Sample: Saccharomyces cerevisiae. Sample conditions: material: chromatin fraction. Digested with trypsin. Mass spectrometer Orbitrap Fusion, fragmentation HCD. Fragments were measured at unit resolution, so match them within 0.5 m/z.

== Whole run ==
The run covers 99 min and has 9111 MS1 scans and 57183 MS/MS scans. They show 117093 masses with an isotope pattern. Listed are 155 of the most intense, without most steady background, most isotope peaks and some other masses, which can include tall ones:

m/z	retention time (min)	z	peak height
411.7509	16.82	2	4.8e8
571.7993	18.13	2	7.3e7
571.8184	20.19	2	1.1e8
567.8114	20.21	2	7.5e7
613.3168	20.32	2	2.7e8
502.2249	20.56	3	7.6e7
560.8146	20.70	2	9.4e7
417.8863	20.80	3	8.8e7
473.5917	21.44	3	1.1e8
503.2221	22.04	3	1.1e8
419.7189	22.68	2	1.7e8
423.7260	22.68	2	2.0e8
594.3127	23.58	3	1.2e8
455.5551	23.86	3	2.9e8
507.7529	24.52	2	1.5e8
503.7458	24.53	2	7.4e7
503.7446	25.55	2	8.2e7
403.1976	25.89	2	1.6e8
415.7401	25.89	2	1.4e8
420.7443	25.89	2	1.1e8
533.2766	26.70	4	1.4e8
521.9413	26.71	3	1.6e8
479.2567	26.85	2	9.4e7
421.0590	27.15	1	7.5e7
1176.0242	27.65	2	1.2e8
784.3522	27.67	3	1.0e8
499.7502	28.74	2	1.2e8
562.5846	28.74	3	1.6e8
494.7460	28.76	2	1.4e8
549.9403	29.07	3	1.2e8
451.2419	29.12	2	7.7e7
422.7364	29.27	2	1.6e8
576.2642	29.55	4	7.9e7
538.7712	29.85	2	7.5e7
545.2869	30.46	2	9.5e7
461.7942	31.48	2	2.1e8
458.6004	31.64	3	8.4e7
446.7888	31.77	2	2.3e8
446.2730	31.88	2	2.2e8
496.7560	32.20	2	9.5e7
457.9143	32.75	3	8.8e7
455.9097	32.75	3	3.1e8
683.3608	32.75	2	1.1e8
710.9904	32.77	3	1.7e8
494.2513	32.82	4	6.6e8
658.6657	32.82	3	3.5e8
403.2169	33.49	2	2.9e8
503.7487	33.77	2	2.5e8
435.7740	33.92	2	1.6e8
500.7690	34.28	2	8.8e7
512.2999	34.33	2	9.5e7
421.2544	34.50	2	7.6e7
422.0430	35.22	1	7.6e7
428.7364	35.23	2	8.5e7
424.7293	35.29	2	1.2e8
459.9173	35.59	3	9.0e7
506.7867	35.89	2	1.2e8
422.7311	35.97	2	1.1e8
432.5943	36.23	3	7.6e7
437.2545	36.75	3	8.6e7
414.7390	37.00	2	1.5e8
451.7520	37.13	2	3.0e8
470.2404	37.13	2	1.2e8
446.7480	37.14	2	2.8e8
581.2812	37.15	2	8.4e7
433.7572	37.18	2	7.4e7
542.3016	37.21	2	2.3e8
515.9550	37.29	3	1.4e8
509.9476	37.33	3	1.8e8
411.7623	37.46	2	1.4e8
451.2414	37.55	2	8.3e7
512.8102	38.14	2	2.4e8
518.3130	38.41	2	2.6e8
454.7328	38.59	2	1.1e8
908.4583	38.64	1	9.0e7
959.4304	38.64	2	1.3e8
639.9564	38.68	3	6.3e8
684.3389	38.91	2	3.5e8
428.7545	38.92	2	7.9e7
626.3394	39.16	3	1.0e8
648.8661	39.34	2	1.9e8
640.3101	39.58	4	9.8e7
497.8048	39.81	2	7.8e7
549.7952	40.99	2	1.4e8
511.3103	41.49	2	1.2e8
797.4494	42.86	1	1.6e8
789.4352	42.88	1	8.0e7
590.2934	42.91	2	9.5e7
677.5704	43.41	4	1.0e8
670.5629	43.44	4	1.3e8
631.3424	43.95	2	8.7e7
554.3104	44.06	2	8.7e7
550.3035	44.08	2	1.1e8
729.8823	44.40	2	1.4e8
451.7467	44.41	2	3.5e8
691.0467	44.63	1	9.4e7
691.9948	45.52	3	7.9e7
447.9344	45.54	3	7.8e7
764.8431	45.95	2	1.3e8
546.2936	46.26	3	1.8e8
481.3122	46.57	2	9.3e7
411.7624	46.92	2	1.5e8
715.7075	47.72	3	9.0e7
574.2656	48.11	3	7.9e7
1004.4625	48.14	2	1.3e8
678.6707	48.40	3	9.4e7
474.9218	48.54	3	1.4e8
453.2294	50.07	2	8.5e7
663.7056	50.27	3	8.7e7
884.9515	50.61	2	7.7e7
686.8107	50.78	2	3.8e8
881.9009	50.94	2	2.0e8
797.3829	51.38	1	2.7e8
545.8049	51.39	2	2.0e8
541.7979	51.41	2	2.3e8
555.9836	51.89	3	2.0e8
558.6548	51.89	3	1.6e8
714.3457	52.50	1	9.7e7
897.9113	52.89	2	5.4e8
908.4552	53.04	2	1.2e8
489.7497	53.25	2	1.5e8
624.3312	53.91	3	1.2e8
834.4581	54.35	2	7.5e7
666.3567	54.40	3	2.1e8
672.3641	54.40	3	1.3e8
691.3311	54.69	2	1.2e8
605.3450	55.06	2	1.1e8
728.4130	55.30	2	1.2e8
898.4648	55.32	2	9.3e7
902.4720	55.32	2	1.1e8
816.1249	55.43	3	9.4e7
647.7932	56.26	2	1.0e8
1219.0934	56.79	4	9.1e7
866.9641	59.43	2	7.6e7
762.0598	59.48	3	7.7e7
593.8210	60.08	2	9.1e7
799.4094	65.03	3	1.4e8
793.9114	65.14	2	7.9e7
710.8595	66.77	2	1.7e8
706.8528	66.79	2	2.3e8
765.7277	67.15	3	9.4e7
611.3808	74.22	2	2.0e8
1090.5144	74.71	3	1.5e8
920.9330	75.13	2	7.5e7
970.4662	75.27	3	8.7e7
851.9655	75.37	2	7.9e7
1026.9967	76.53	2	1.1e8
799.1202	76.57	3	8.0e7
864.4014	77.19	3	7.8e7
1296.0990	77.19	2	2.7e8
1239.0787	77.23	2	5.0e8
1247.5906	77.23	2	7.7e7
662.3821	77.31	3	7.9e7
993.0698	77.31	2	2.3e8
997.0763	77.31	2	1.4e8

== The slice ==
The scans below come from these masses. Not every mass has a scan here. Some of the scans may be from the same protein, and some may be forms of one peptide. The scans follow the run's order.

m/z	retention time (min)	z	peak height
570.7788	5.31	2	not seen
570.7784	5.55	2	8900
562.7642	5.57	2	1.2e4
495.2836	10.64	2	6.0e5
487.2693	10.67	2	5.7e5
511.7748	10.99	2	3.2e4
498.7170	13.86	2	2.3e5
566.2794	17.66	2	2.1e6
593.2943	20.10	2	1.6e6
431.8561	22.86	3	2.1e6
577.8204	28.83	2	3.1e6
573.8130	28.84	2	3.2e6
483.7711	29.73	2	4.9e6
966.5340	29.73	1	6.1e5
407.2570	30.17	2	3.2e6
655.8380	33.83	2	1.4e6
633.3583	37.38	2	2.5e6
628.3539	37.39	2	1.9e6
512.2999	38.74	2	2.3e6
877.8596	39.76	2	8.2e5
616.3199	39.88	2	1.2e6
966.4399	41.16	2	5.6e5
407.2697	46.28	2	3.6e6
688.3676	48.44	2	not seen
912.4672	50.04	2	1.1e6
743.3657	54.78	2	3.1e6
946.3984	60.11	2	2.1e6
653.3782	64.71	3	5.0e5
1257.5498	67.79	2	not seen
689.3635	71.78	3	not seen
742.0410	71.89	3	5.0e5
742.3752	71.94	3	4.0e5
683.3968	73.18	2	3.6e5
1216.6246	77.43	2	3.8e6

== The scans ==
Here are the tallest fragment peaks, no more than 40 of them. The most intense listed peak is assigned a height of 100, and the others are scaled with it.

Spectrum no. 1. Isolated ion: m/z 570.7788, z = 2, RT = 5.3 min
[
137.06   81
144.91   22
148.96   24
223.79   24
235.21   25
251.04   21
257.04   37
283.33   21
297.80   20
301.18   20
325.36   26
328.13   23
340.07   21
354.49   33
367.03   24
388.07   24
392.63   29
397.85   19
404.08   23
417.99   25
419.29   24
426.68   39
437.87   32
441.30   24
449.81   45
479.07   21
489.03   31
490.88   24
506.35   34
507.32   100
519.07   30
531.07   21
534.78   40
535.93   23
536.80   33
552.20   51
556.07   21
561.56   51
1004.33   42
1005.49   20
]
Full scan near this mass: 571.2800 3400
Candidates: no peptide assigned

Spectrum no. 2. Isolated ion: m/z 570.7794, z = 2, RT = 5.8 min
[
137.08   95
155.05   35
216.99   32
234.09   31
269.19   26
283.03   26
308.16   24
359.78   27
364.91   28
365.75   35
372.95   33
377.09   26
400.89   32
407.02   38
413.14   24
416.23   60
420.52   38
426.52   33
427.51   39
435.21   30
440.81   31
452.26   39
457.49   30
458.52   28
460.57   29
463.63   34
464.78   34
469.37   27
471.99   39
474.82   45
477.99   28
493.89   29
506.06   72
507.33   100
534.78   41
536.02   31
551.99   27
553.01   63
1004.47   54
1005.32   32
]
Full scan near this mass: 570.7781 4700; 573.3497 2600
Candidates: {"K[Label:13C(6)15N(2)]SEENEFNK[Label:13C(6)15N(2)]": "50%", "another sequence or form": "50%"}
Protein: Something about silencing protein 10 (SAS10, Q12136), if the peptide is right
Peaks accounted for:
* 137.08 = y(1)-H2O
* 155.05 = y(1)
* 269.19 = y(2)
* 416.23 = y(3)
* 493.89 = b(8) 2+ or y(8)-H2O 2+
* 1004.47 = y(8)
* 1005.32 = y(8) isotope

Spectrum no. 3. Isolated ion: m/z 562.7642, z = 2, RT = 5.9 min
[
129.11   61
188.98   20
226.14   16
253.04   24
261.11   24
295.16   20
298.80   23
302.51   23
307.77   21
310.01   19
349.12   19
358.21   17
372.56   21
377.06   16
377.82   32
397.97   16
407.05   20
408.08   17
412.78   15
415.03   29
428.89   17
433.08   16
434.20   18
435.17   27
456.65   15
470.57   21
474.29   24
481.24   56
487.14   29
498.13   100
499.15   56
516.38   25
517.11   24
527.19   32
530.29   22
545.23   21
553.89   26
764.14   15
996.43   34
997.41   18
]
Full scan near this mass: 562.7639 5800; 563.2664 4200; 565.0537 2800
Candidates: {"KSEENEFNK": "95%"}
Protein: Something about silencing protein 10 (SAS10, Q12136)
Peaks accounted for:
* 129.11 = y(1)-H2O
* 261.11 = y(2)
* 474.29 = b(4)
* 553.89 = parent-H2O 2+
* 996.43 = y(8)
* 997.41 = y(8) isotope

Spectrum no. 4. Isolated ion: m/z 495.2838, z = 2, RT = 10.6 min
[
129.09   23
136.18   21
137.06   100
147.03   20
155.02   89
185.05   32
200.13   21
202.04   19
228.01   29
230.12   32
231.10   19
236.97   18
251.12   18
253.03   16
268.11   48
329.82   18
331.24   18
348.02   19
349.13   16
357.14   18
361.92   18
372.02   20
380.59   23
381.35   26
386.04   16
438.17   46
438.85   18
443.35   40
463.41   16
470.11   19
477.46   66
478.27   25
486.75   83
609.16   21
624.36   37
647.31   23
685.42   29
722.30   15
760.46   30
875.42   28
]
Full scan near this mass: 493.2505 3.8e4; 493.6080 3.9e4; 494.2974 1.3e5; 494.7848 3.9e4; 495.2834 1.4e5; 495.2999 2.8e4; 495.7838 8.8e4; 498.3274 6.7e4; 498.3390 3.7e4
Candidates: {"NDK[Label:13C(6)15N(2)]NELLK[Label:13C(6)15N(2)]": "99%"}
Protein: T-complex protein 1 subunit theta (CCT8, P47079)
Peaks accounted for:
* 137.06 = y(1)-H2O
* 155.02 = y(1)
* 202.04 = a(2)
* 230.12 = b(2)
* 251.12 = y(2)-NH3
* 268.11 = y(2)
* 348.02 = b(3)-H2O
* 381.35 = y(3)
* 438.17 = y(7) 2+
* 609.16 = b(5)
* 624.36 = y(5)
* 722.30 = b(6)
* 760.46 = y(6)
* 875.42 = y(7)

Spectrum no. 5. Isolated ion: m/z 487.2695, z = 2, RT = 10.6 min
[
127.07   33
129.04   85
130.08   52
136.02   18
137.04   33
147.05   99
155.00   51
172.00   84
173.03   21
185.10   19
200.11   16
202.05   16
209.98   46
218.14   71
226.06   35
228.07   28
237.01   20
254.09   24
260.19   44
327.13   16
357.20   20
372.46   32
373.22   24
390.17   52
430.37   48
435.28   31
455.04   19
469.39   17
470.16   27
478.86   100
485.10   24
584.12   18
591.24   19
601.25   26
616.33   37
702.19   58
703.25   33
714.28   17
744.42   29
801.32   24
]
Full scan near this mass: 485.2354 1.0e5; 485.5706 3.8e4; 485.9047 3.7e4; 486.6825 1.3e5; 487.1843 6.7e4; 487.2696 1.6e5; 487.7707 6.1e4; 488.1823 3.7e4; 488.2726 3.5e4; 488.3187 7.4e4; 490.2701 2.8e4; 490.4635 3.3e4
Candidates: {"NDKNELLK": "99%"}
Protein: T-complex protein 1 subunit theta (CCT8, P47079)
Peaks accounted for:
* 129.04 = y(1)-H2O
* 147.05 = y(1)
* 202.05 = a(2)
* 260.19 = y(2)
* 373.22 = y(3)
* 430.37 = y(7) 2+
* 584.12 = b(5)-NH3
* 601.25 = b(5)
* 616.33 = y(5)
* 714.28 = b(6)
* 744.42 = y(6)

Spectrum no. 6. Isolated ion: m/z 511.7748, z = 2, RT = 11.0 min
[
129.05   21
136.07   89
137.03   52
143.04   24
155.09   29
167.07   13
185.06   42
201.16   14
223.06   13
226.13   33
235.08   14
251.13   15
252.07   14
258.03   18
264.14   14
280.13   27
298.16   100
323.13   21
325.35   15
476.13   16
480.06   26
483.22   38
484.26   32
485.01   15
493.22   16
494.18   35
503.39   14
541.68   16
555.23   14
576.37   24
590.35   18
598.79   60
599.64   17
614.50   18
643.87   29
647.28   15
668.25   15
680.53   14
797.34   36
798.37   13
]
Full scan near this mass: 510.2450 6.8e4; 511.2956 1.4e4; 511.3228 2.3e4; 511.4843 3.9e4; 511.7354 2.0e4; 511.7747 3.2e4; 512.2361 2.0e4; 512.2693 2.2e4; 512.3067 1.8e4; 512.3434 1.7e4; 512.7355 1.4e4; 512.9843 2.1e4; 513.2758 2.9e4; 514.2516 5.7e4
Candidates: {"R[Label:13C(6)15N(4)]QMELEAK[Label:13C(6)15N(2)]": "55%", "another sequence or form": "45%"}
Protein: Exocyst complex component SEC3 (SEC3, P33332), if the peptide is right
Peaks accounted for:
* 155.09 = y(1)
* 226.13 = y(2)
* 555.23 = b(4)
* 668.25 = b(5)
* 797.34 = b(6)
* 798.37 = b(6) isotope

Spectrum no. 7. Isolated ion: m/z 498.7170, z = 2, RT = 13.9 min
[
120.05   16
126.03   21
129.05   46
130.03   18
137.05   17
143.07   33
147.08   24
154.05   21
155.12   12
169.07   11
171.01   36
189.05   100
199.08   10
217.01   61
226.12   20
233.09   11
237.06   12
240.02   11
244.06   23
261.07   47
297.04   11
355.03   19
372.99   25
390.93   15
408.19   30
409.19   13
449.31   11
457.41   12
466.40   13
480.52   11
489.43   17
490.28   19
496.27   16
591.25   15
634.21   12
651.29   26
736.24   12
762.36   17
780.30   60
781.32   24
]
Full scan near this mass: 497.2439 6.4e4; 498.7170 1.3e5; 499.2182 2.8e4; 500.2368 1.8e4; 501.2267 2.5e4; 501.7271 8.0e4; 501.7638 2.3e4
Candidates: {"SEENEFNK": "99%"}
Protein: Something about silencing protein 10 (SAS10, Q12136)
Peaks accounted for:
* 120.05 = immonium F
* 129.05 = y(1)-H2O
* 147.08 = y(1)
* 189.05 = a(2)
* 199.08 = b(2)-H2O
* 217.01 = b(2)
* 244.06 = y(2)-NH3
* 261.07 = y(2)
* 390.93 = y(6) 2+
* 408.19 = y(3)
* 634.21 = y(5)-NH3
* 651.29 = y(5)
* 736.24 = b(6)
* 780.30 = y(6)
* 781.32 = y(6) isotope

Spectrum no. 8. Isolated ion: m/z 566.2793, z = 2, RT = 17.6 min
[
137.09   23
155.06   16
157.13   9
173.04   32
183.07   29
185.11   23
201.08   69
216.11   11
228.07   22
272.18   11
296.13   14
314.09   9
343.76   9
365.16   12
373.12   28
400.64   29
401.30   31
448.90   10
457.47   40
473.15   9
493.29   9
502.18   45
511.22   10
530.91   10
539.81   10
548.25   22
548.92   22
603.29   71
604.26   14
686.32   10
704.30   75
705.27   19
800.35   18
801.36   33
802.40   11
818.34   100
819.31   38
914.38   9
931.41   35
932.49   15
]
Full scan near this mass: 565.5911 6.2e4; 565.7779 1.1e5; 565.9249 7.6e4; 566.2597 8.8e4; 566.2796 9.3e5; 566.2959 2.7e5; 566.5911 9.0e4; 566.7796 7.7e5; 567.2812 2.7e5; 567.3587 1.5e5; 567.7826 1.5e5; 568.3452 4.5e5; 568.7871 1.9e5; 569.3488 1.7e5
Candidates: {"EALNTTETSR[Label:13C(6)15N(4)]": "99%"}
Protein: Methionine aminopeptidase 1 (MAP1, Q01662)
Peaks accounted for:
* 173.04 = a(2)
* 183.07 = b(2)-H2O
* 185.11 = y(1)
* 201.08 = b(2)
* 272.18 = y(2)
* 296.13 = b(3)-H2O
* 314.09 = b(3)
* 343.76 = y(6)-H2O 2+
* 373.12 = y(3)
* 502.18 = y(4)
* 511.22 = b(5)-H2O
* 603.29 = y(5)
* 604.26 = y(5) isotope
* 686.32 = y(6)-H2O
* 704.30 = y(6)
* 705.27 = y(6) isotope
* 800.35 = y(7)-H2O
* 801.36 = y(7)-NH3
* 802.40 = y(7)-NH3 isotope
* 818.34 = y(7)
* 819.31 = y(7) isotope
* 914.38 = y(8)-NH3
* 931.41 = y(8)
* 932.49 = y(8) isotope

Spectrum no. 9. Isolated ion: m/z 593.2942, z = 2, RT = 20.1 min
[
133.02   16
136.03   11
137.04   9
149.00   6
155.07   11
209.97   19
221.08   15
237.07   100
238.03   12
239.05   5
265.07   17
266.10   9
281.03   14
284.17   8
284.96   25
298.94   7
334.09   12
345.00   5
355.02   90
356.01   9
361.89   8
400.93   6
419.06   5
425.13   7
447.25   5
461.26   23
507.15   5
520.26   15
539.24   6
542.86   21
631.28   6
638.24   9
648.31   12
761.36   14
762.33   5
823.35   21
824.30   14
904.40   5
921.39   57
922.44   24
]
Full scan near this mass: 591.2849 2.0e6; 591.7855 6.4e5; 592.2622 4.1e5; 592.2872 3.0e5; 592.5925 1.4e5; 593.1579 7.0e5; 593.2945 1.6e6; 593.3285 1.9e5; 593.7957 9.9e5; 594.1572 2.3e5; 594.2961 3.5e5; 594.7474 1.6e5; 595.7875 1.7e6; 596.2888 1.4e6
Candidates: unassigned

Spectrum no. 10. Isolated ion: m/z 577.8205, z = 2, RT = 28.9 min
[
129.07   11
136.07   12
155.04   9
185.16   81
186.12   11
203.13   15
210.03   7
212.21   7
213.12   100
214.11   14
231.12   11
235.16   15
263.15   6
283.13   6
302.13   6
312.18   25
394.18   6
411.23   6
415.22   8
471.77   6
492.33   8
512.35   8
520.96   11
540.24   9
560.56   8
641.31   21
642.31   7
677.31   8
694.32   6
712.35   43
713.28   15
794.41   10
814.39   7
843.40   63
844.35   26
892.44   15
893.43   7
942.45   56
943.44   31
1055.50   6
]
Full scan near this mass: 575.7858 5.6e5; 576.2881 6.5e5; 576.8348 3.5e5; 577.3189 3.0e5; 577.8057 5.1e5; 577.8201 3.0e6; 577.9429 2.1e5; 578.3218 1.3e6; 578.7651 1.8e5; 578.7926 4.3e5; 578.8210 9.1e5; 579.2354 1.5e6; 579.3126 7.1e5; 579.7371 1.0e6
Candidates: {"VLVMATEQQK[Label:13C(6)15N(2)]": "99%"}
Protein: T-complex protein 1 subunit theta (CCT8, P47079)
Peaks accounted for:
* 155.04 = y(1)
* 185.16 = a(2)
* 213.12 = b(2)
* 283.13 = y(2)
* 312.18 = b(3)
* 394.18 = y(3)-NH3
* 411.23 = y(3)
* 415.22 = a(4)
* 471.77 = y(8) 2+
* 540.24 = y(4)
* 641.31 = y(5)
* 642.31 = y(5) isotope
* 694.32 = y(6)-H2O
* 712.35 = y(6)
* 713.28 = y(6) isotope
* 843.40 = y(7)
* 844.35 = y(7) isotope
* 942.45 = y(8)
* 943.44 = y(8) isotope
* 1055.50 = y(9)

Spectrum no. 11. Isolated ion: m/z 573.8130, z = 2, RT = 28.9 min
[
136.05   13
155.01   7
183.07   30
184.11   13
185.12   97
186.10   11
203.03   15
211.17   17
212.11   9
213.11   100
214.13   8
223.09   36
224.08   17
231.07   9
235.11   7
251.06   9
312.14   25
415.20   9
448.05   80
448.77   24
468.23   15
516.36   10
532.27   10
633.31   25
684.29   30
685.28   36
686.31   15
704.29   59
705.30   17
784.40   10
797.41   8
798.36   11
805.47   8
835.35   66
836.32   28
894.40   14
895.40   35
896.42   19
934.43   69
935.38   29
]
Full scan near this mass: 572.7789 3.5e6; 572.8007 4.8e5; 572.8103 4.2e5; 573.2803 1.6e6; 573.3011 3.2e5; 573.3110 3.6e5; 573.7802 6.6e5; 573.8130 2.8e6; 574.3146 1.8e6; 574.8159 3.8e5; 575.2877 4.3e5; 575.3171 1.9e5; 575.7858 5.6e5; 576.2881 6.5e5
Relative to scan 10, this peptide measures about 8.02 Da lighter. The peaks in common include that scan's b(2) and b(3). Moved by the same mass: scan 10's y(4) to 532.27, y(5) to 633.31, y(6) to 704.29, y(7) to 835.35, y(8) to 934.43.
Candidates: {"VLVMATEQQK": "99%"}
Protein: T-complex protein 1 subunit theta (CCT8, P47079)
Peaks accounted for:
* 185.12 = a(2)
* 213.11 = b(2)
* 312.14 = b(3)
* 415.20 = a(4)
* 468.23 = y(8) 2+
* 532.27 = y(4)
* 633.31 = y(5)
* 704.29 = y(6)
* 705.30 = y(6) isotope
* 835.35 = y(7)
* 836.32 = y(7) isotope
* 934.43 = y(8)
* 935.38 = y(8) isotope

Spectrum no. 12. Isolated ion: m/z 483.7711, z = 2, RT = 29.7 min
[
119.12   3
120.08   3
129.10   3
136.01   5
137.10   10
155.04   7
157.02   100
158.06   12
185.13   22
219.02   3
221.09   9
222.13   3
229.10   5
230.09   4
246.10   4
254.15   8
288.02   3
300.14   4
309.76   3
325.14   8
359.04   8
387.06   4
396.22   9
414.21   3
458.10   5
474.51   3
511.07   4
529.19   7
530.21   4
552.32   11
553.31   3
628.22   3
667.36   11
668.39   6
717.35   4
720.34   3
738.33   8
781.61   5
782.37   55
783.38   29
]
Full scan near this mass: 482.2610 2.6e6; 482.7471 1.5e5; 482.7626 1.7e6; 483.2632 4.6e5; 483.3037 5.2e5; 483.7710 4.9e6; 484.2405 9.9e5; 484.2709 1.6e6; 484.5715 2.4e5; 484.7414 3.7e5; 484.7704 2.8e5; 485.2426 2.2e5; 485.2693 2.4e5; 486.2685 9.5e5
Candidates: {"AIDDGVAAVK[Label:13C(6)15N(2)]": "99%"}
Protein: T-complex protein 1 subunit theta (CCT8, P47079)
Peaks accounted for:
* 137.10 = y(1)-H2O
* 155.04 = y(1)
* 157.02 = a(2)
* 185.13 = b(2)
* 254.15 = y(2)
* 300.14 = b(3)
* 325.14 = y(3)
* 387.06 = a(4)
* 396.22 = y(4)
* 552.32 = y(6)
* 667.36 = y(7)
* 668.39 = y(7) isotope
* 782.37 = y(8)
* 783.38 = y(8) isotope

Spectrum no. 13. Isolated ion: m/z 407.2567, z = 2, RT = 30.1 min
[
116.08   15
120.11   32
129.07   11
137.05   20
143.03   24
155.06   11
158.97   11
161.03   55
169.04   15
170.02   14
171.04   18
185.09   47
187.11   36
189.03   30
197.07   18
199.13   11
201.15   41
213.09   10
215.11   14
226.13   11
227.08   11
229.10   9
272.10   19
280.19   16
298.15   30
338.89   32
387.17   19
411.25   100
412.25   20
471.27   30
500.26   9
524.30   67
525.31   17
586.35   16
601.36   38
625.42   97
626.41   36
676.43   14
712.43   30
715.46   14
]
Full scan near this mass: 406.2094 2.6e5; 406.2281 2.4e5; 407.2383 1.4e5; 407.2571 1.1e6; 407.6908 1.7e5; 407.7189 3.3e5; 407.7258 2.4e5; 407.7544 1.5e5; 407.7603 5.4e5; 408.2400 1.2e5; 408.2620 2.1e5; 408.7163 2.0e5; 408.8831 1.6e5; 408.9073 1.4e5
Candidates: {"TSTIILR[Label:13C(6)15N(4)]": "99%"}
Protein: T-complex protein 1 subunit theta (CCT8, P47079)
Peaks accounted for:
* 161.03 = a(2)
* 171.04 = b(2)-H2O
* 185.09 = y(1)
* 189.03 = b(2)
* 272.10 = b(3)-H2O
* 280.19 = y(2)-H2O
* 298.15 = y(2)
* 411.25 = y(3)
* 412.25 = y(3) isotope
* 524.30 = y(4)
* 525.31 = y(4) isotope
* 625.42 = y(5)
* 626.41 = y(5) isotope
* 712.43 = y(6)

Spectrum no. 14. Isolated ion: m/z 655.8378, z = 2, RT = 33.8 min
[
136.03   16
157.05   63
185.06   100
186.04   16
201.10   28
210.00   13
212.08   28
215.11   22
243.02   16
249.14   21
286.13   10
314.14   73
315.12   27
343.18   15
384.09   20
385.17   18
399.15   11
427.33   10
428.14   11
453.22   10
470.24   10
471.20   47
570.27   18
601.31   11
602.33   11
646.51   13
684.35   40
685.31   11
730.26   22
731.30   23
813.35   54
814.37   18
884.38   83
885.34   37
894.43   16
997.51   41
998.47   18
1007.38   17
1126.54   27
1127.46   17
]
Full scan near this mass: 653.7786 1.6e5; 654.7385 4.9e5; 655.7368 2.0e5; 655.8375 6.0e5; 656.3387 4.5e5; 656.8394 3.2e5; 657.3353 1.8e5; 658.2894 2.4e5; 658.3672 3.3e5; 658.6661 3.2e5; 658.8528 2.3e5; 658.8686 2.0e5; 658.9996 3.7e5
Candidates: {"LAELAENVSGDGK[Label:13C(6)15N(2)]": "99%"}
Protein: Something about silencing protein 10 (SAS10, Q12136)
Peaks accounted for:
* 157.05 = a(2)
* 185.06 = b(2)
* 212.08 = y(2)
* 286.13 = a(3)
* 314.14 = b(3)
* 384.09 = y(4)
* 399.15 = a(4)
* 427.33 = b(4)
* 453.22 = y(5)-H2O
* 470.24 = a(5)
* 471.20 = y(5)
* 570.27 = y(6)
* 684.35 = y(7)
* 685.31 = y(7) isotope
* 813.35 = y(8)
* 814.37 = y(8) isotope
* 884.38 = y(9)
* 885.34 = y(9) isotope
* 997.51 = y(10)
* 998.47 = y(10) isotope
* 1126.54 = y(11)
* 1127.46 = y(11) isotope

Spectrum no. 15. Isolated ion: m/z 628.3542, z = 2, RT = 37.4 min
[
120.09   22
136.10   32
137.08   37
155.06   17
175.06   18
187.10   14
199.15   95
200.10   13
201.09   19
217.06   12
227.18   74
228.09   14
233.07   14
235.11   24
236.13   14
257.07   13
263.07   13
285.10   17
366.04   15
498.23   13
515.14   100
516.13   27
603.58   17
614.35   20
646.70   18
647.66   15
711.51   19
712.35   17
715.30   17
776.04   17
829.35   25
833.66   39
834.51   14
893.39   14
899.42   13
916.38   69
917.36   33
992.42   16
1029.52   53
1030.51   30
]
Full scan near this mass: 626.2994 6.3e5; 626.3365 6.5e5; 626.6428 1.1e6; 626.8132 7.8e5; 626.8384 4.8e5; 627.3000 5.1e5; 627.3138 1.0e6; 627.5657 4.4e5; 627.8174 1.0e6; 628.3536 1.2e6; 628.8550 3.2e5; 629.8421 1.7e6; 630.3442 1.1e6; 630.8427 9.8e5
Candidates: {"LIISNTVPQDR": "99%"}
Protein: Ribose-phosphate pyrophosphokinase 5 (PRS5, Q12265)
Peaks accounted for:
* 175.06 = y(1)
* 199.15 = a(2)
* 227.18 = b(2)
* 498.23 = y(4)-NH3
* 515.14 = y(4)
* 516.13 = y(4) isotope
* 614.35 = y(5)
* 715.30 = y(6)
* 829.35 = y(7)
* 899.42 = y(8)-NH3
* 916.38 = y(8)
* 917.36 = y(8) isotope
* 1029.52 = y(9)
* 1030.51 = y(9) isotope

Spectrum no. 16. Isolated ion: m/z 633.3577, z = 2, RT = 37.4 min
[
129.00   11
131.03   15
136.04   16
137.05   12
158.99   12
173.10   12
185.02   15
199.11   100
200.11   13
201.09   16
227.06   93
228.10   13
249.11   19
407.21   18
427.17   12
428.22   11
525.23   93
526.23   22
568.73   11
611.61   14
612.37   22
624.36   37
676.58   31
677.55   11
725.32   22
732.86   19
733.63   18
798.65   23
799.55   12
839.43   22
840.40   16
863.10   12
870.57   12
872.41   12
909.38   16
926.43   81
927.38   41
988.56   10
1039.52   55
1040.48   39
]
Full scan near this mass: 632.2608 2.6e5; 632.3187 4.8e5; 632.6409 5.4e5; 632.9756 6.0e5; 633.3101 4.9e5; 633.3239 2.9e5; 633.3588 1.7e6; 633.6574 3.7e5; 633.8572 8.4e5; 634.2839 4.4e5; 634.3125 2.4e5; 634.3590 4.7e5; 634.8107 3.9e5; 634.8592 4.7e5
Against scan 15, the neutral mass is about 10.01 Da heavier. The peaks in common include that scan's b(2). Moved by the same mass: that scan's y(1) to 185.02, y(4) to 525.23, y(6) to 725.32, y(7) to 839.43, y(8) to 926.43.
Candidates: {"LIISNTVPQDR[Label:13C(6)15N(4)]": "99%"}
Protein: Ribose-phosphate pyrophosphokinase 5 (PRS5, Q12265)
Peaks accounted for:
* 185.02 = y(1)
* 199.11 = a(2)
* 227.06 = b(2)
* 427.17 = b(4)
* 428.22 = y(3)
* 525.23 = y(4)
* 526.23 = y(4) isotope
* 725.32 = y(6)
* 839.43 = y(7)
* 909.38 = y(8)-NH3
* 926.43 = y(8)
* 927.38 = y(8) isotope
* 1039.52 = y(9)
* 1040.48 = y(9) isotope

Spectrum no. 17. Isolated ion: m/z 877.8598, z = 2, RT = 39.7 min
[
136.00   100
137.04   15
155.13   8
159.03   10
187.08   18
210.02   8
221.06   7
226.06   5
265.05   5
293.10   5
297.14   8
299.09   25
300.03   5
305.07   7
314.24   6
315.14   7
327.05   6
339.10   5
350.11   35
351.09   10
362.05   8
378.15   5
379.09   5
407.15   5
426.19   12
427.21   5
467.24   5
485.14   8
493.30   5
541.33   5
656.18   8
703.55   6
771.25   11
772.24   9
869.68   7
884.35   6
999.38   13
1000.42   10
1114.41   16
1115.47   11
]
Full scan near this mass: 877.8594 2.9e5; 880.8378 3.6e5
Candidates: {"GEYYGADDLDDDEAAK[Label:13C(6)15N(2)]": "99%"}
Protein: Something about silencing protein 10 (SAS10, Q12136)
Peaks accounted for:
* 136.00 = immonium Y
* 155.13 = y(1)
* 159.03 = a(2)
* 187.08 = b(2)
* 226.06 = y(2)
* 297.14 = y(3)
* 350.11 = b(3)
* 351.09 = b(3) isotope
* 426.19 = y(4)
* 485.14 = a(4)
* 541.33 = y(5)
* 656.18 = y(6)
* 771.25 = y(7)
* 884.35 = y(8)
* 999.38 = y(9)
* 1000.42 = y(9) isotope
* 1114.41 = y(10)
* 1115.47 = y(10) isotope

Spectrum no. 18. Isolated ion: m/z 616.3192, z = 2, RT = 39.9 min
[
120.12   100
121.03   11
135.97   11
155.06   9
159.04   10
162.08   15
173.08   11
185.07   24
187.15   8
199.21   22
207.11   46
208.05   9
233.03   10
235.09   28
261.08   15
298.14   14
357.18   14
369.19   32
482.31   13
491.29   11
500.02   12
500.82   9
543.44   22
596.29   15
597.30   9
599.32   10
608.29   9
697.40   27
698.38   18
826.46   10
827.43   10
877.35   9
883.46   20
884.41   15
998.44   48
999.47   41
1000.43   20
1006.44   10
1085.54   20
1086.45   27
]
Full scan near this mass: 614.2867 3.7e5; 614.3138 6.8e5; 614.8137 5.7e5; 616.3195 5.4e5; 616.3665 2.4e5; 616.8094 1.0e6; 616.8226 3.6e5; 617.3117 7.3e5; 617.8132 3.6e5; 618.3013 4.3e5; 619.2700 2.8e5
Candidates: {"FSNGETNIALR[Label:13C(6)15N(4)]": "99%"}
Protein: Ribose-phosphate pyrophosphokinase 5 (PRS5, Q12265)
Peaks accounted for:
* 185.07 = y(1)
* 207.11 = a(2)
* 235.09 = b(2)
* 298.14 = y(2)
* 369.19 = y(3)
* 482.31 = y(4)
* 596.29 = y(5)
* 697.40 = y(6)
* 826.46 = y(7)
* 883.46 = y(8)
* 884.41 = y(8) isotope

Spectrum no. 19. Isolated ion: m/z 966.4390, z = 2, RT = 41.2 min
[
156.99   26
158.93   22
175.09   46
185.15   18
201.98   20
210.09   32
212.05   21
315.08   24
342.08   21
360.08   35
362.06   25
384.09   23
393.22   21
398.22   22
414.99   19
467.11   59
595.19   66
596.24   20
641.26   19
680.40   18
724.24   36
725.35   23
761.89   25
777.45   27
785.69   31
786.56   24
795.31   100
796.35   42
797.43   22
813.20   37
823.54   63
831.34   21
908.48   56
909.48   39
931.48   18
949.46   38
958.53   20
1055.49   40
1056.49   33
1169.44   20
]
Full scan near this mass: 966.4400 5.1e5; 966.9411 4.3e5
Candidates: {"ASNSSQTSNFLAEQYER": "99%"}
Protein: Exocyst complex component SEC3 (SEC3, P33332)
Peaks accounted for:
* 156.99 = y(1)-H2O
* 158.93 = b(2)
* 175.09 = y(1)
* 342.08 = b(4)-H2O
* 360.08 = b(4)
* 467.11 = y(3)
* 595.19 = y(4)
* 596.24 = y(4) isotope
* 724.24 = y(5)
* 795.31 = y(6)
* 796.35 = y(6) isotope
* 908.48 = y(7)
* 909.48 = y(7) isotope
* 1055.49 = y(8)
* 1056.49 = y(8) isotope
* 1169.44 = y(9)

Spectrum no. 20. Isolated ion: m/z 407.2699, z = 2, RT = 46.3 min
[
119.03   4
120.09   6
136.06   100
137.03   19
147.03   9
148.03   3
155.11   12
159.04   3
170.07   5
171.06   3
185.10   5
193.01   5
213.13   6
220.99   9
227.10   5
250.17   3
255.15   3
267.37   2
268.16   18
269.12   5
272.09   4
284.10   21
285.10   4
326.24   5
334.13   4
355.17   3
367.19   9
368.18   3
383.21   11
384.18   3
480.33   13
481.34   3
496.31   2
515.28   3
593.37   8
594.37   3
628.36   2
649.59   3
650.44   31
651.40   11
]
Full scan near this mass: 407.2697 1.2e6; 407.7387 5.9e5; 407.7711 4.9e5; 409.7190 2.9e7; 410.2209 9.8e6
Candidates: {"YGILVLK[Label:13C(6)15N(2)]": "95%"}
Protein: T-complex protein 1 subunit theta (CCT8, P47079) (or a close relative)
Peaks accounted for:
* 155.11 = y(1)
* 193.01 = a(2)
* 220.99 = b(2)
* 250.17 = y(2)-H2O
* 268.16 = y(2)
* 334.13 = b(3)
* 367.19 = y(3)
* 368.18 = y(3) isotope
* 480.33 = y(4)
* 481.34 = y(4) isotope
* 593.37 = y(5)
* 594.37 = y(5) isotope
* 650.44 = y(6)
* 651.40 = y(6) isotope

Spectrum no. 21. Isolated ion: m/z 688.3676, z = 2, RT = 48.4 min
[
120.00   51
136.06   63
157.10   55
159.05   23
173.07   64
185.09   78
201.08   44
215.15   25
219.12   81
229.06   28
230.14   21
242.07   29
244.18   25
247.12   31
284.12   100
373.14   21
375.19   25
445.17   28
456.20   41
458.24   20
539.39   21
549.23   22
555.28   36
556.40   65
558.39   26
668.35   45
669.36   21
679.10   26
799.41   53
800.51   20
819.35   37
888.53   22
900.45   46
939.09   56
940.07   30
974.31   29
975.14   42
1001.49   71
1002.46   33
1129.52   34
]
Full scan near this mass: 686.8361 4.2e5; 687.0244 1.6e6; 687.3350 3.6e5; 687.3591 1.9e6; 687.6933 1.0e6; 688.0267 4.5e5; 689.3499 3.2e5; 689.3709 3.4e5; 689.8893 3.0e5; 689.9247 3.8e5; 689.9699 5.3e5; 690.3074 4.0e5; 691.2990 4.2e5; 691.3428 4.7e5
Candidates: {"FVQTTMLVGDVR[Label:13C(6)15N(4)]": "99%"}
Protein: Ribose-phosphate pyrophosphokinase 5 (PRS5, Q12265)
Peaks accounted for:
* 185.09 = y(1)
* 219.12 = a(2)
* 229.06 = b(2)-H2O
* 247.12 = b(2)
* 284.12 = y(2)
* 375.19 = b(3)
* 456.20 = y(4)
* 458.24 = b(4)-H2O
* 549.23 = a(5)
* 555.28 = y(5)
* 668.35 = y(6)
* 669.36 = y(6) isotope
* 679.10 = parent-H2O 2+
* 799.41 = y(7)
* 800.51 = y(7) isotope
* 900.45 = y(8)
* 1001.49 = y(9)
* 1002.46 = y(9) isotope
* 1129.52 = y(10)

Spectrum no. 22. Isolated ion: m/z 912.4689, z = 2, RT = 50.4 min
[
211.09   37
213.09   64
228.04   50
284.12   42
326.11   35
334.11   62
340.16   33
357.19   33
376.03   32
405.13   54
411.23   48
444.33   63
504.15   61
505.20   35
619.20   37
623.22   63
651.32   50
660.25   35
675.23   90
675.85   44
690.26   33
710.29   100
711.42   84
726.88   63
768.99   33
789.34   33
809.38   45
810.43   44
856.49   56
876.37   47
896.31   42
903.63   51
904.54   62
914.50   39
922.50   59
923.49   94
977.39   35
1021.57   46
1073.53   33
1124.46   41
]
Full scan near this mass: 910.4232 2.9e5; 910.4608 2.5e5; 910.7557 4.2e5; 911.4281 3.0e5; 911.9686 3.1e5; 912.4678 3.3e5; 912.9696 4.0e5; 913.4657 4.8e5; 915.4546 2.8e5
Candidates: {"IPDYQDAVIVSPDAGGAK[Label:13C(6)15N(2)]": "99%"}
Protein: Ribose-phosphate pyrophosphokinase 5 (PRS5, Q12265)
Peaks accounted for:
* 211.09 = b(2)
* 326.11 = b(3)
* 340.16 = y(4)
* 405.13 = y(9) 2+
* 411.23 = y(5)
* 623.22 = y(7)
* 710.29 = y(8)
* 809.38 = y(9)
* 903.63 = parent-H2O 2+
* 922.50 = y(10)
* 1021.57 = y(11)

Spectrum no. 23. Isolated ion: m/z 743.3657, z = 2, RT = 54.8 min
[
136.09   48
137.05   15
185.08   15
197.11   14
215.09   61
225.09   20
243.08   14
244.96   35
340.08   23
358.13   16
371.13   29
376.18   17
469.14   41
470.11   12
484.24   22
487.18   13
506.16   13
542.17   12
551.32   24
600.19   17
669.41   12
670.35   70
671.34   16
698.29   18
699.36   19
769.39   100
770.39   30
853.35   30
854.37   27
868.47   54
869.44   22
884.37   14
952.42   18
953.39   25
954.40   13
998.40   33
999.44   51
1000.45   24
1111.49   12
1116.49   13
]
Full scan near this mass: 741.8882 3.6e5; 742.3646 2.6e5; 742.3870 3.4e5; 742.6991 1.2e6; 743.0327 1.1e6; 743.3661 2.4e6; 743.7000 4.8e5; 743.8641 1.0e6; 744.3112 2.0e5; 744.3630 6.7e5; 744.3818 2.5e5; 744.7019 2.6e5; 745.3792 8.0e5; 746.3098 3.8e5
Candidates: {"ELDEMVVGEITDK[Label:13C(6)15N(2)]": "99%"}
Protein: T-complex protein 1 subunit theta (CCT8, P47079)
Peaks accounted for:
* 215.09 = a(2)
* 225.09 = b(2)-H2O
* 243.08 = b(2)
* 340.08 = b(3)-H2O
* 358.13 = b(3)
* 371.13 = y(3)
* 376.18 = y(7)-H2O 2+
* 469.14 = b(4)-H2O
* 470.11 = b(4)-H2O isotope
* 484.24 = y(4)
* 487.18 = b(4)
* 600.19 = b(5)-H2O
* 670.35 = y(6)
* 671.34 = y(6) isotope
* 699.36 = b(6)-H2O
* 769.39 = y(7)
* 770.39 = y(7) isotope
* 868.47 = y(8)
* 869.44 = y(8) isotope
* 999.44 = y(9)
* 1000.45 = y(9) isotope
* 1111.49 = y(10)-NH3

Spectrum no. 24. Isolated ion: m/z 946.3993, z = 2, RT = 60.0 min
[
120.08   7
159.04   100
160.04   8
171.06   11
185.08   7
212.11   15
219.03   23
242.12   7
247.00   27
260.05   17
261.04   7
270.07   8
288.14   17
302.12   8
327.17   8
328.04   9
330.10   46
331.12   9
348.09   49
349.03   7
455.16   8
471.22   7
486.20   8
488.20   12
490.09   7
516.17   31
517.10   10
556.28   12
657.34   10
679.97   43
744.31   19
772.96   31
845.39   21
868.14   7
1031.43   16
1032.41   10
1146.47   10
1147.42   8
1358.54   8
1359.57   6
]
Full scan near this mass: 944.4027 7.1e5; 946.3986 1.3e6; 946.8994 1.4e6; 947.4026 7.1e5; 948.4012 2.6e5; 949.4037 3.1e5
Candidates: {"DMTWPDDWTSTTQDGK[Label:13C(6)15N(2)]": "99%"}
Protein: Methionine aminopeptidase 1 (MAP1, Q01662)
Peaks accounted for:
* 159.04 = immonium W
* 212.11 = y(2)
* 219.03 = a(2)
* 247.00 = b(2)
* 327.17 = y(3)
* 330.10 = b(3)-H2O
* 348.09 = b(3)
* 455.16 = y(4)
* 516.17 = b(4)-H2O or y(9) 2+
* 556.28 = y(5)
* 657.34 = y(6)
* 679.97 = y(12) 2+
* 744.31 = y(7)
* 772.96 = y(13) 2+
* 845.39 = y(8)
* 1031.43 = y(9)
* 1032.41 = y(9) isotope
* 1146.47 = y(10)
* 1147.42 = y(10) isotope
* 1358.54 = y(12)
* 1359.57 = y(12) isotope

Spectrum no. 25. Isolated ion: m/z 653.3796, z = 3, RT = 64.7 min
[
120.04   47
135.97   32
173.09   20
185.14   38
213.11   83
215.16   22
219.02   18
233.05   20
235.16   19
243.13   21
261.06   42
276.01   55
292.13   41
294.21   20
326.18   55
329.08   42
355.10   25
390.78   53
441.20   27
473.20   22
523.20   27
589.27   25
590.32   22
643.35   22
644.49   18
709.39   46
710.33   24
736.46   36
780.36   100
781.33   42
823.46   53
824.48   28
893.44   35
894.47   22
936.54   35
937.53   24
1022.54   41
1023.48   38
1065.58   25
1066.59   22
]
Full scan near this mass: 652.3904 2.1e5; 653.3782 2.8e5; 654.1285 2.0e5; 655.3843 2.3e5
Candidates: {"R[Label:13C(6)15N(4)]ATAIADALELSFALIHK[Label:13C(6)15N(2)]": "99%"}
Protein: Ribose-phosphate pyrophosphokinase 5 (PRS5, Q12265)
Peaks accounted for:
* 120.04 = immonium F
* 292.13 = y(2)
* 355.10 = b(7) 2+
* 390.78 = b(8) 2+
* 523.20 = b(5)
* 589.27 = y(5)
* 709.39 = b(7)
* 710.33 = b(7) isotope
* 736.46 = y(6)
* 780.36 = b(8)
* 781.33 = b(8) isotope
* 823.46 = y(7)
* 824.48 = y(7) isotope
* 893.44 = b(9)
* 894.47 = b(9) isotope
* 936.54 = y(8)
* 937.53 = y(8) isotope
* 1022.54 = b(10)
* 1065.58 = y(9)

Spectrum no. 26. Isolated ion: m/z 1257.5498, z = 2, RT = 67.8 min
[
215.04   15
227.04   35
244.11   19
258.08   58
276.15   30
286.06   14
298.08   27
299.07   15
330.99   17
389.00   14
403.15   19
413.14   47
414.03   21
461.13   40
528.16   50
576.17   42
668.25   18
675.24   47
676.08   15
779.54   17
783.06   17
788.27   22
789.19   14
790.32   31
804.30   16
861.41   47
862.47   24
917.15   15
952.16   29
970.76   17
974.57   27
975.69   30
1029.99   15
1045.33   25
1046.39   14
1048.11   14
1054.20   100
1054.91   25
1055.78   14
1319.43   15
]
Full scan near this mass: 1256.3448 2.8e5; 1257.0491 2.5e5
Candidates: {"TSSMPEADDFIESEIADVDAQDK at M+1": "90%"}
Protein: Something about silencing protein 10 (SAS10, Q12136)
Peaks accounted for:
* 244.11 = y(2)-H2O
* 258.08 = b(3)-H2O
* 276.15 = b(3)
* 389.00 = b(4)-H2O
* 461.13 = y(4)
* 576.17 = y(5)
* 675.24 = y(6)
* 676.08 = y(6) isotope
* 790.32 = y(7)
* 861.41 = y(8)
* 862.47 = y(8) isotope
* 974.57 = y(9)
* 1054.20 = y(19) 2+
* 1319.43 = y(12)

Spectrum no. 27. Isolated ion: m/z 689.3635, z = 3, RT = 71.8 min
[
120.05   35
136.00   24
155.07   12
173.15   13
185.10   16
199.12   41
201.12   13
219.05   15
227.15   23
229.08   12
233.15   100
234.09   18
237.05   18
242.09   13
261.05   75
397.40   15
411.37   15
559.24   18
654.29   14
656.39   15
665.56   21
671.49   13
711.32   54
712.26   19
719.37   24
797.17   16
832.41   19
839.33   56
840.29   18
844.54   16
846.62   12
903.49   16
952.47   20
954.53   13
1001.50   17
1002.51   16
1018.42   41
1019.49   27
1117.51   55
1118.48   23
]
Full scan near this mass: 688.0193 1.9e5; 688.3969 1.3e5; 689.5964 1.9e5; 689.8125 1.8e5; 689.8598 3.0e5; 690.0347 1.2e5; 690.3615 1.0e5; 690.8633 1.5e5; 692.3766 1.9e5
Candidates: {"LISMGLSAVEIIQGYNMAR": "90%"}
Protein: T-complex protein 1 subunit theta (CCT8, P47079)
Peaks accounted for:
* 136.00 = immonium Y
* 199.12 = a(2)
* 227.15 = b(2)
* 229.08 = y(2)-NH3
* 654.29 = y(5)
* 711.32 = y(6)
* 712.26 = y(6) isotope
* 839.33 = y(7)
* 840.29 = y(7) isotope
* 952.47 = y(8)
* 1001.50 = b(10)

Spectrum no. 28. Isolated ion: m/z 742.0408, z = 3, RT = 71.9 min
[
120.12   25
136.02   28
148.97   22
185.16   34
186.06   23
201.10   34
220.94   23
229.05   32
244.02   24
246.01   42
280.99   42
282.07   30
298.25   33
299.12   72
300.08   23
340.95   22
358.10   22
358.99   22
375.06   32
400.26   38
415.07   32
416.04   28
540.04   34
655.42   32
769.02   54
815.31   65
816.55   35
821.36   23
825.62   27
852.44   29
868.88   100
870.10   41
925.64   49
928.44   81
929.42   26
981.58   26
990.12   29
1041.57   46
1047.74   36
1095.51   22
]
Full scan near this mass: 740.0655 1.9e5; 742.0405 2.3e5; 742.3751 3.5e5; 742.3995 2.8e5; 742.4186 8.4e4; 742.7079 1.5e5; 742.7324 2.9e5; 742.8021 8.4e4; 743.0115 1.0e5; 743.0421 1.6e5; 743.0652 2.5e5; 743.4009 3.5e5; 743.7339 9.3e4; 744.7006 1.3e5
Candidates: {"MNELSLSQLLNEWDTFRK": "90%"}
Protein: Exocyst complex component SEC3 (SEC3, P33332)
Peaks accounted for:
* 120.12 = immonium F
* 229.05 = b(2)-NH3
* 246.01 = b(2)
* 358.10 = b(3)-NH3
* 375.06 = b(3)
* 769.02 = y(12) 2+
* 825.62 = y(13) 2+
* 852.44 = y(6)
* 868.88 = y(14) 2+
* 925.64 = y(15) 2+
* 981.58 = y(7) or y(16)-NH3 2+
* 990.12 = y(16) 2+
* 1095.51 = y(8)

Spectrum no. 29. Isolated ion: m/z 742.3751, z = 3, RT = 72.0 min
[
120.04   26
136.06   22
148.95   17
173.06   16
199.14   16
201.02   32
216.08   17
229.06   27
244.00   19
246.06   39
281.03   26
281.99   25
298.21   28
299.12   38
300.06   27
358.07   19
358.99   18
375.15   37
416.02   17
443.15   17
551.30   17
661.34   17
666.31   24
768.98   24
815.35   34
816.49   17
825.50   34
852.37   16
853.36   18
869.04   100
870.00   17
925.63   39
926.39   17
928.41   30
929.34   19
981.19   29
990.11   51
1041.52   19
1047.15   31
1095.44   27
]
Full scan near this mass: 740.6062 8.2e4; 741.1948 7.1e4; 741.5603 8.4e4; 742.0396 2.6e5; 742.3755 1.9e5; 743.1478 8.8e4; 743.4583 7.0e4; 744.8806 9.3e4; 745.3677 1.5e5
Candidates: {"MNELSLSQLLNEWDTFRK at M+1": "99%"}
Protein: Exocyst complex component SEC3 (SEC3, P33332)
Peaks accounted for:
* 120.04 = immonium F
* 229.06 = b(2)-NH3
* 246.06 = b(2)
* 358.07 = b(3)-NH3
* 375.15 = b(3)
* 551.30 = y(4)
* 661.34 = y(10) 2+
* 666.31 = y(5)
* 768.98 = y(12) 2+
* 825.50 = y(13) 2+
* 852.37 = y(6)
* 869.04 = y(14) 2+
* 925.63 = y(15) 2+
* 981.19 = y(16)-H2O 2+
* 990.11 = y(16) 2+
* 1047.15 = y(17) 2+
* 1095.44 = y(8)

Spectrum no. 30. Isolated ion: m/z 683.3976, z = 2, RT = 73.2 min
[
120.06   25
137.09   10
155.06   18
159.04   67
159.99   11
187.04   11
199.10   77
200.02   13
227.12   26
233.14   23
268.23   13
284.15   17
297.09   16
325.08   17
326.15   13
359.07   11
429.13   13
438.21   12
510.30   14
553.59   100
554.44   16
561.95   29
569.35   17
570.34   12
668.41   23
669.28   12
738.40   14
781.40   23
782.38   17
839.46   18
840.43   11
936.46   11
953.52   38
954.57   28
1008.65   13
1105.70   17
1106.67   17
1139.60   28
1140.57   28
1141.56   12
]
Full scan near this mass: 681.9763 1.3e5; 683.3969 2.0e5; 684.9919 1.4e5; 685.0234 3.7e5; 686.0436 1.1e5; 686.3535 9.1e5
Candidates: {"LLWNTLDELLK[Label:13C(6)15N(2)]": "99%"}
Protein: Exocyst complex component SEC3 (SEC3, P33332)
Peaks accounted for:
* 137.09 = y(1)-H2O
* 155.06 = y(1)
* 159.04 = immonium W
* 199.10 = a(2)
* 227.12 = b(2)
* 268.23 = y(2)
* 510.30 = y(4)
* 738.40 = y(6)
* 839.46 = y(7)
* 840.43 = y(7) isotope
* 936.46 = y(8)-NH3
* 953.52 = y(8)
* 954.57 = y(8) isotope
* 1139.60 = y(9)

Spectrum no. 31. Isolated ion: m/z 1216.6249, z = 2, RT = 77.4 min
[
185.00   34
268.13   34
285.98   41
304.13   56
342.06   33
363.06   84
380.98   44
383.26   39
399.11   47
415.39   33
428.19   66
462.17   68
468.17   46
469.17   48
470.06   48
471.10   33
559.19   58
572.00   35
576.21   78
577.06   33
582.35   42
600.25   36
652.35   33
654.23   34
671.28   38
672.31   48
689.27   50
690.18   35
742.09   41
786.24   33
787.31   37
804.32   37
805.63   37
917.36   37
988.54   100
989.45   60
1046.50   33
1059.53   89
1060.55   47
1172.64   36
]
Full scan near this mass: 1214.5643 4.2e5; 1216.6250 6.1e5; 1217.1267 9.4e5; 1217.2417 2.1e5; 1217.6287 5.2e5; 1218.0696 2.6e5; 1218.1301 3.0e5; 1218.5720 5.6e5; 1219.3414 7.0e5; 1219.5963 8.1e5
Candidates: {"IDMGDGTNLVMILAGELLNVSEK": "90%"}
Protein: T-complex protein 1 subunit theta (CCT8, P47079)
Peaks accounted for:
* 342.06 = b(3)-H2O
* 363.06 = y(3)
* 399.11 = b(4)-H2O
* 462.17 = y(4)
* 576.21 = y(5)
* 577.06 = y(5) isotope
* 689.27 = y(6)
* 786.24 = b(8)-H2O
* 804.32 = b(8)
* 917.36 = b(9)
* 988.54 = y(9)
* 989.45 = y(9) isotope
* 1059.53 = y(10)
* 1060.55 = y(10) isotope
* 1172.64 = y(11)

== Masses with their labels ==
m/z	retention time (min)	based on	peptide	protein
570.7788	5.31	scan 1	unknown	-
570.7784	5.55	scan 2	K[Label:13C(6)15N(2)]SEENEFNK[Label:13C(6)15N(2)] (only a guess)	SAS10, if the peptide is right
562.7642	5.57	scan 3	KSEENEFNK	SAS10
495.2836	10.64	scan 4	NDK[Label:13C(6)15N(2)]NELLK[Label:13C(6)15N(2)]	CCT8
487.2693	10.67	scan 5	NDKNELLK	CCT8
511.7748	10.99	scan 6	R[Label:13C(6)15N(4)]QMELEAK[Label:13C(6)15N(2)] (uncertain)	SEC3, if the peptide is right
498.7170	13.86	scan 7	SEENEFNK	SAS10
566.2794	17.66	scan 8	EALNTTETSR[Label:13C(6)15N(4)]	MAP1
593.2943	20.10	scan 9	unknown	-
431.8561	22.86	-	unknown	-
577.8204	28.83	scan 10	VLVMATEQQK[Label:13C(6)15N(2)]	CCT8
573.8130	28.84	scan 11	VLVMATEQQK	CCT8
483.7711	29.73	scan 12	AIDDGVAAVK[Label:13C(6)15N(2)]	CCT8
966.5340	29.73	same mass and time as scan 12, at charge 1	AIDDGVAAVK[Label:13C(6)15N(2)]	CCT8
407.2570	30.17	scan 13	TSTIILR[Label:13C(6)15N(4)]	CCT8
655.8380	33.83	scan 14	LAELAENVSGDGK[Label:13C(6)15N(2)]	SAS10
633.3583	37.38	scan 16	LIISNTVPQDR[Label:13C(6)15N(4)]	PRS5
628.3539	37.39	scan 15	LIISNTVPQDR	PRS5
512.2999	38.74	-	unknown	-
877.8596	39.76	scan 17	GEYYGADDLDDDEAAK[Label:13C(6)15N(2)]	SAS10
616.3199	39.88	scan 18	FSNGETNIALR[Label:13C(6)15N(4)]	PRS5
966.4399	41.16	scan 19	ASNSSQTSNFLAEQYER	SEC3
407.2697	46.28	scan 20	YGILVLK[Label:13C(6)15N(2)]	CCT8 (or a close relative)
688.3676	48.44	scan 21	FVQTTMLVGDVR[Label:13C(6)15N(4)]	PRS5
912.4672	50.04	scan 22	IPDYQDAVIVSPDAGGAK[Label:13C(6)15N(2)]	PRS5
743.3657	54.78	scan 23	ELDEMVVGEITDK[Label:13C(6)15N(2)]	CCT8
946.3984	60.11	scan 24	DMTWPDDWTSTTQDGK[Label:13C(6)15N(2)]	MAP1
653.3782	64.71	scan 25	R[Label:13C(6)15N(4)]ATAIADALELSFALIHK[Label:13C(6)15N(2)]	PRS5
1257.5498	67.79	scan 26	TSSMPEADDFIESEIADVDAQDK at M+1	SAS10
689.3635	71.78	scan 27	LISMGLSAVEIIQGYNMAR	CCT8
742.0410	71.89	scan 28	MNELSLSQLLNEWDTFRK	SEC3
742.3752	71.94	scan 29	MNELSLSQLLNEWDTFRK at M+1	SEC3
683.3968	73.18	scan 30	LLWNTLDELLK[Label:13C(6)15N(2)]	SEC3
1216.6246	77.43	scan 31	IDMGDGTNLVMILAGELLNVSEK	CCT8

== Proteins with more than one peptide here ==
- Scans 3, 7, 14, 17 and 26: 5 peptides of Something about silencing protein 10 (SAS10, Q12136). These scans cover residues 127-142, 239-247, 387-409 and 525-537 of its 610 residues. Scan 2 may belong here too.
- Scans 4, 5, 10, 11, 12, 13, 20, 23, 27 and 31: 8 peptides of T-complex protein 1 subunit theta (CCT8, P47079). These scans cover residues 84-135, 141-161, 316-322, 381-387 and 400-409 of its 568 residues. 1 of the peptides could also come from a close relative.
- Scans 8 and 24: 2 peptides of Methionine aminopeptidase 1 (MAP1, Q01662). These scans cover residues 244-253 and 337-352 of its 387 residues.
- Scans 15, 16, 18, 21, 22 and 25: 5 peptides of Ribose-phosphate pyrophosphokinase 5 (PRS5, Q12265). These scans cover residues 37-47, 273-308, 378-389 and 446-456 of its 496 residues.
- Scans 19, 28, 29 and 30: 3 peptides of Exocyst complex component SEC3 (SEC3, P33332). These scans cover residues 68-84, 725-735 and 891-908 of its 1336 residues. Scan 6 may belong here too.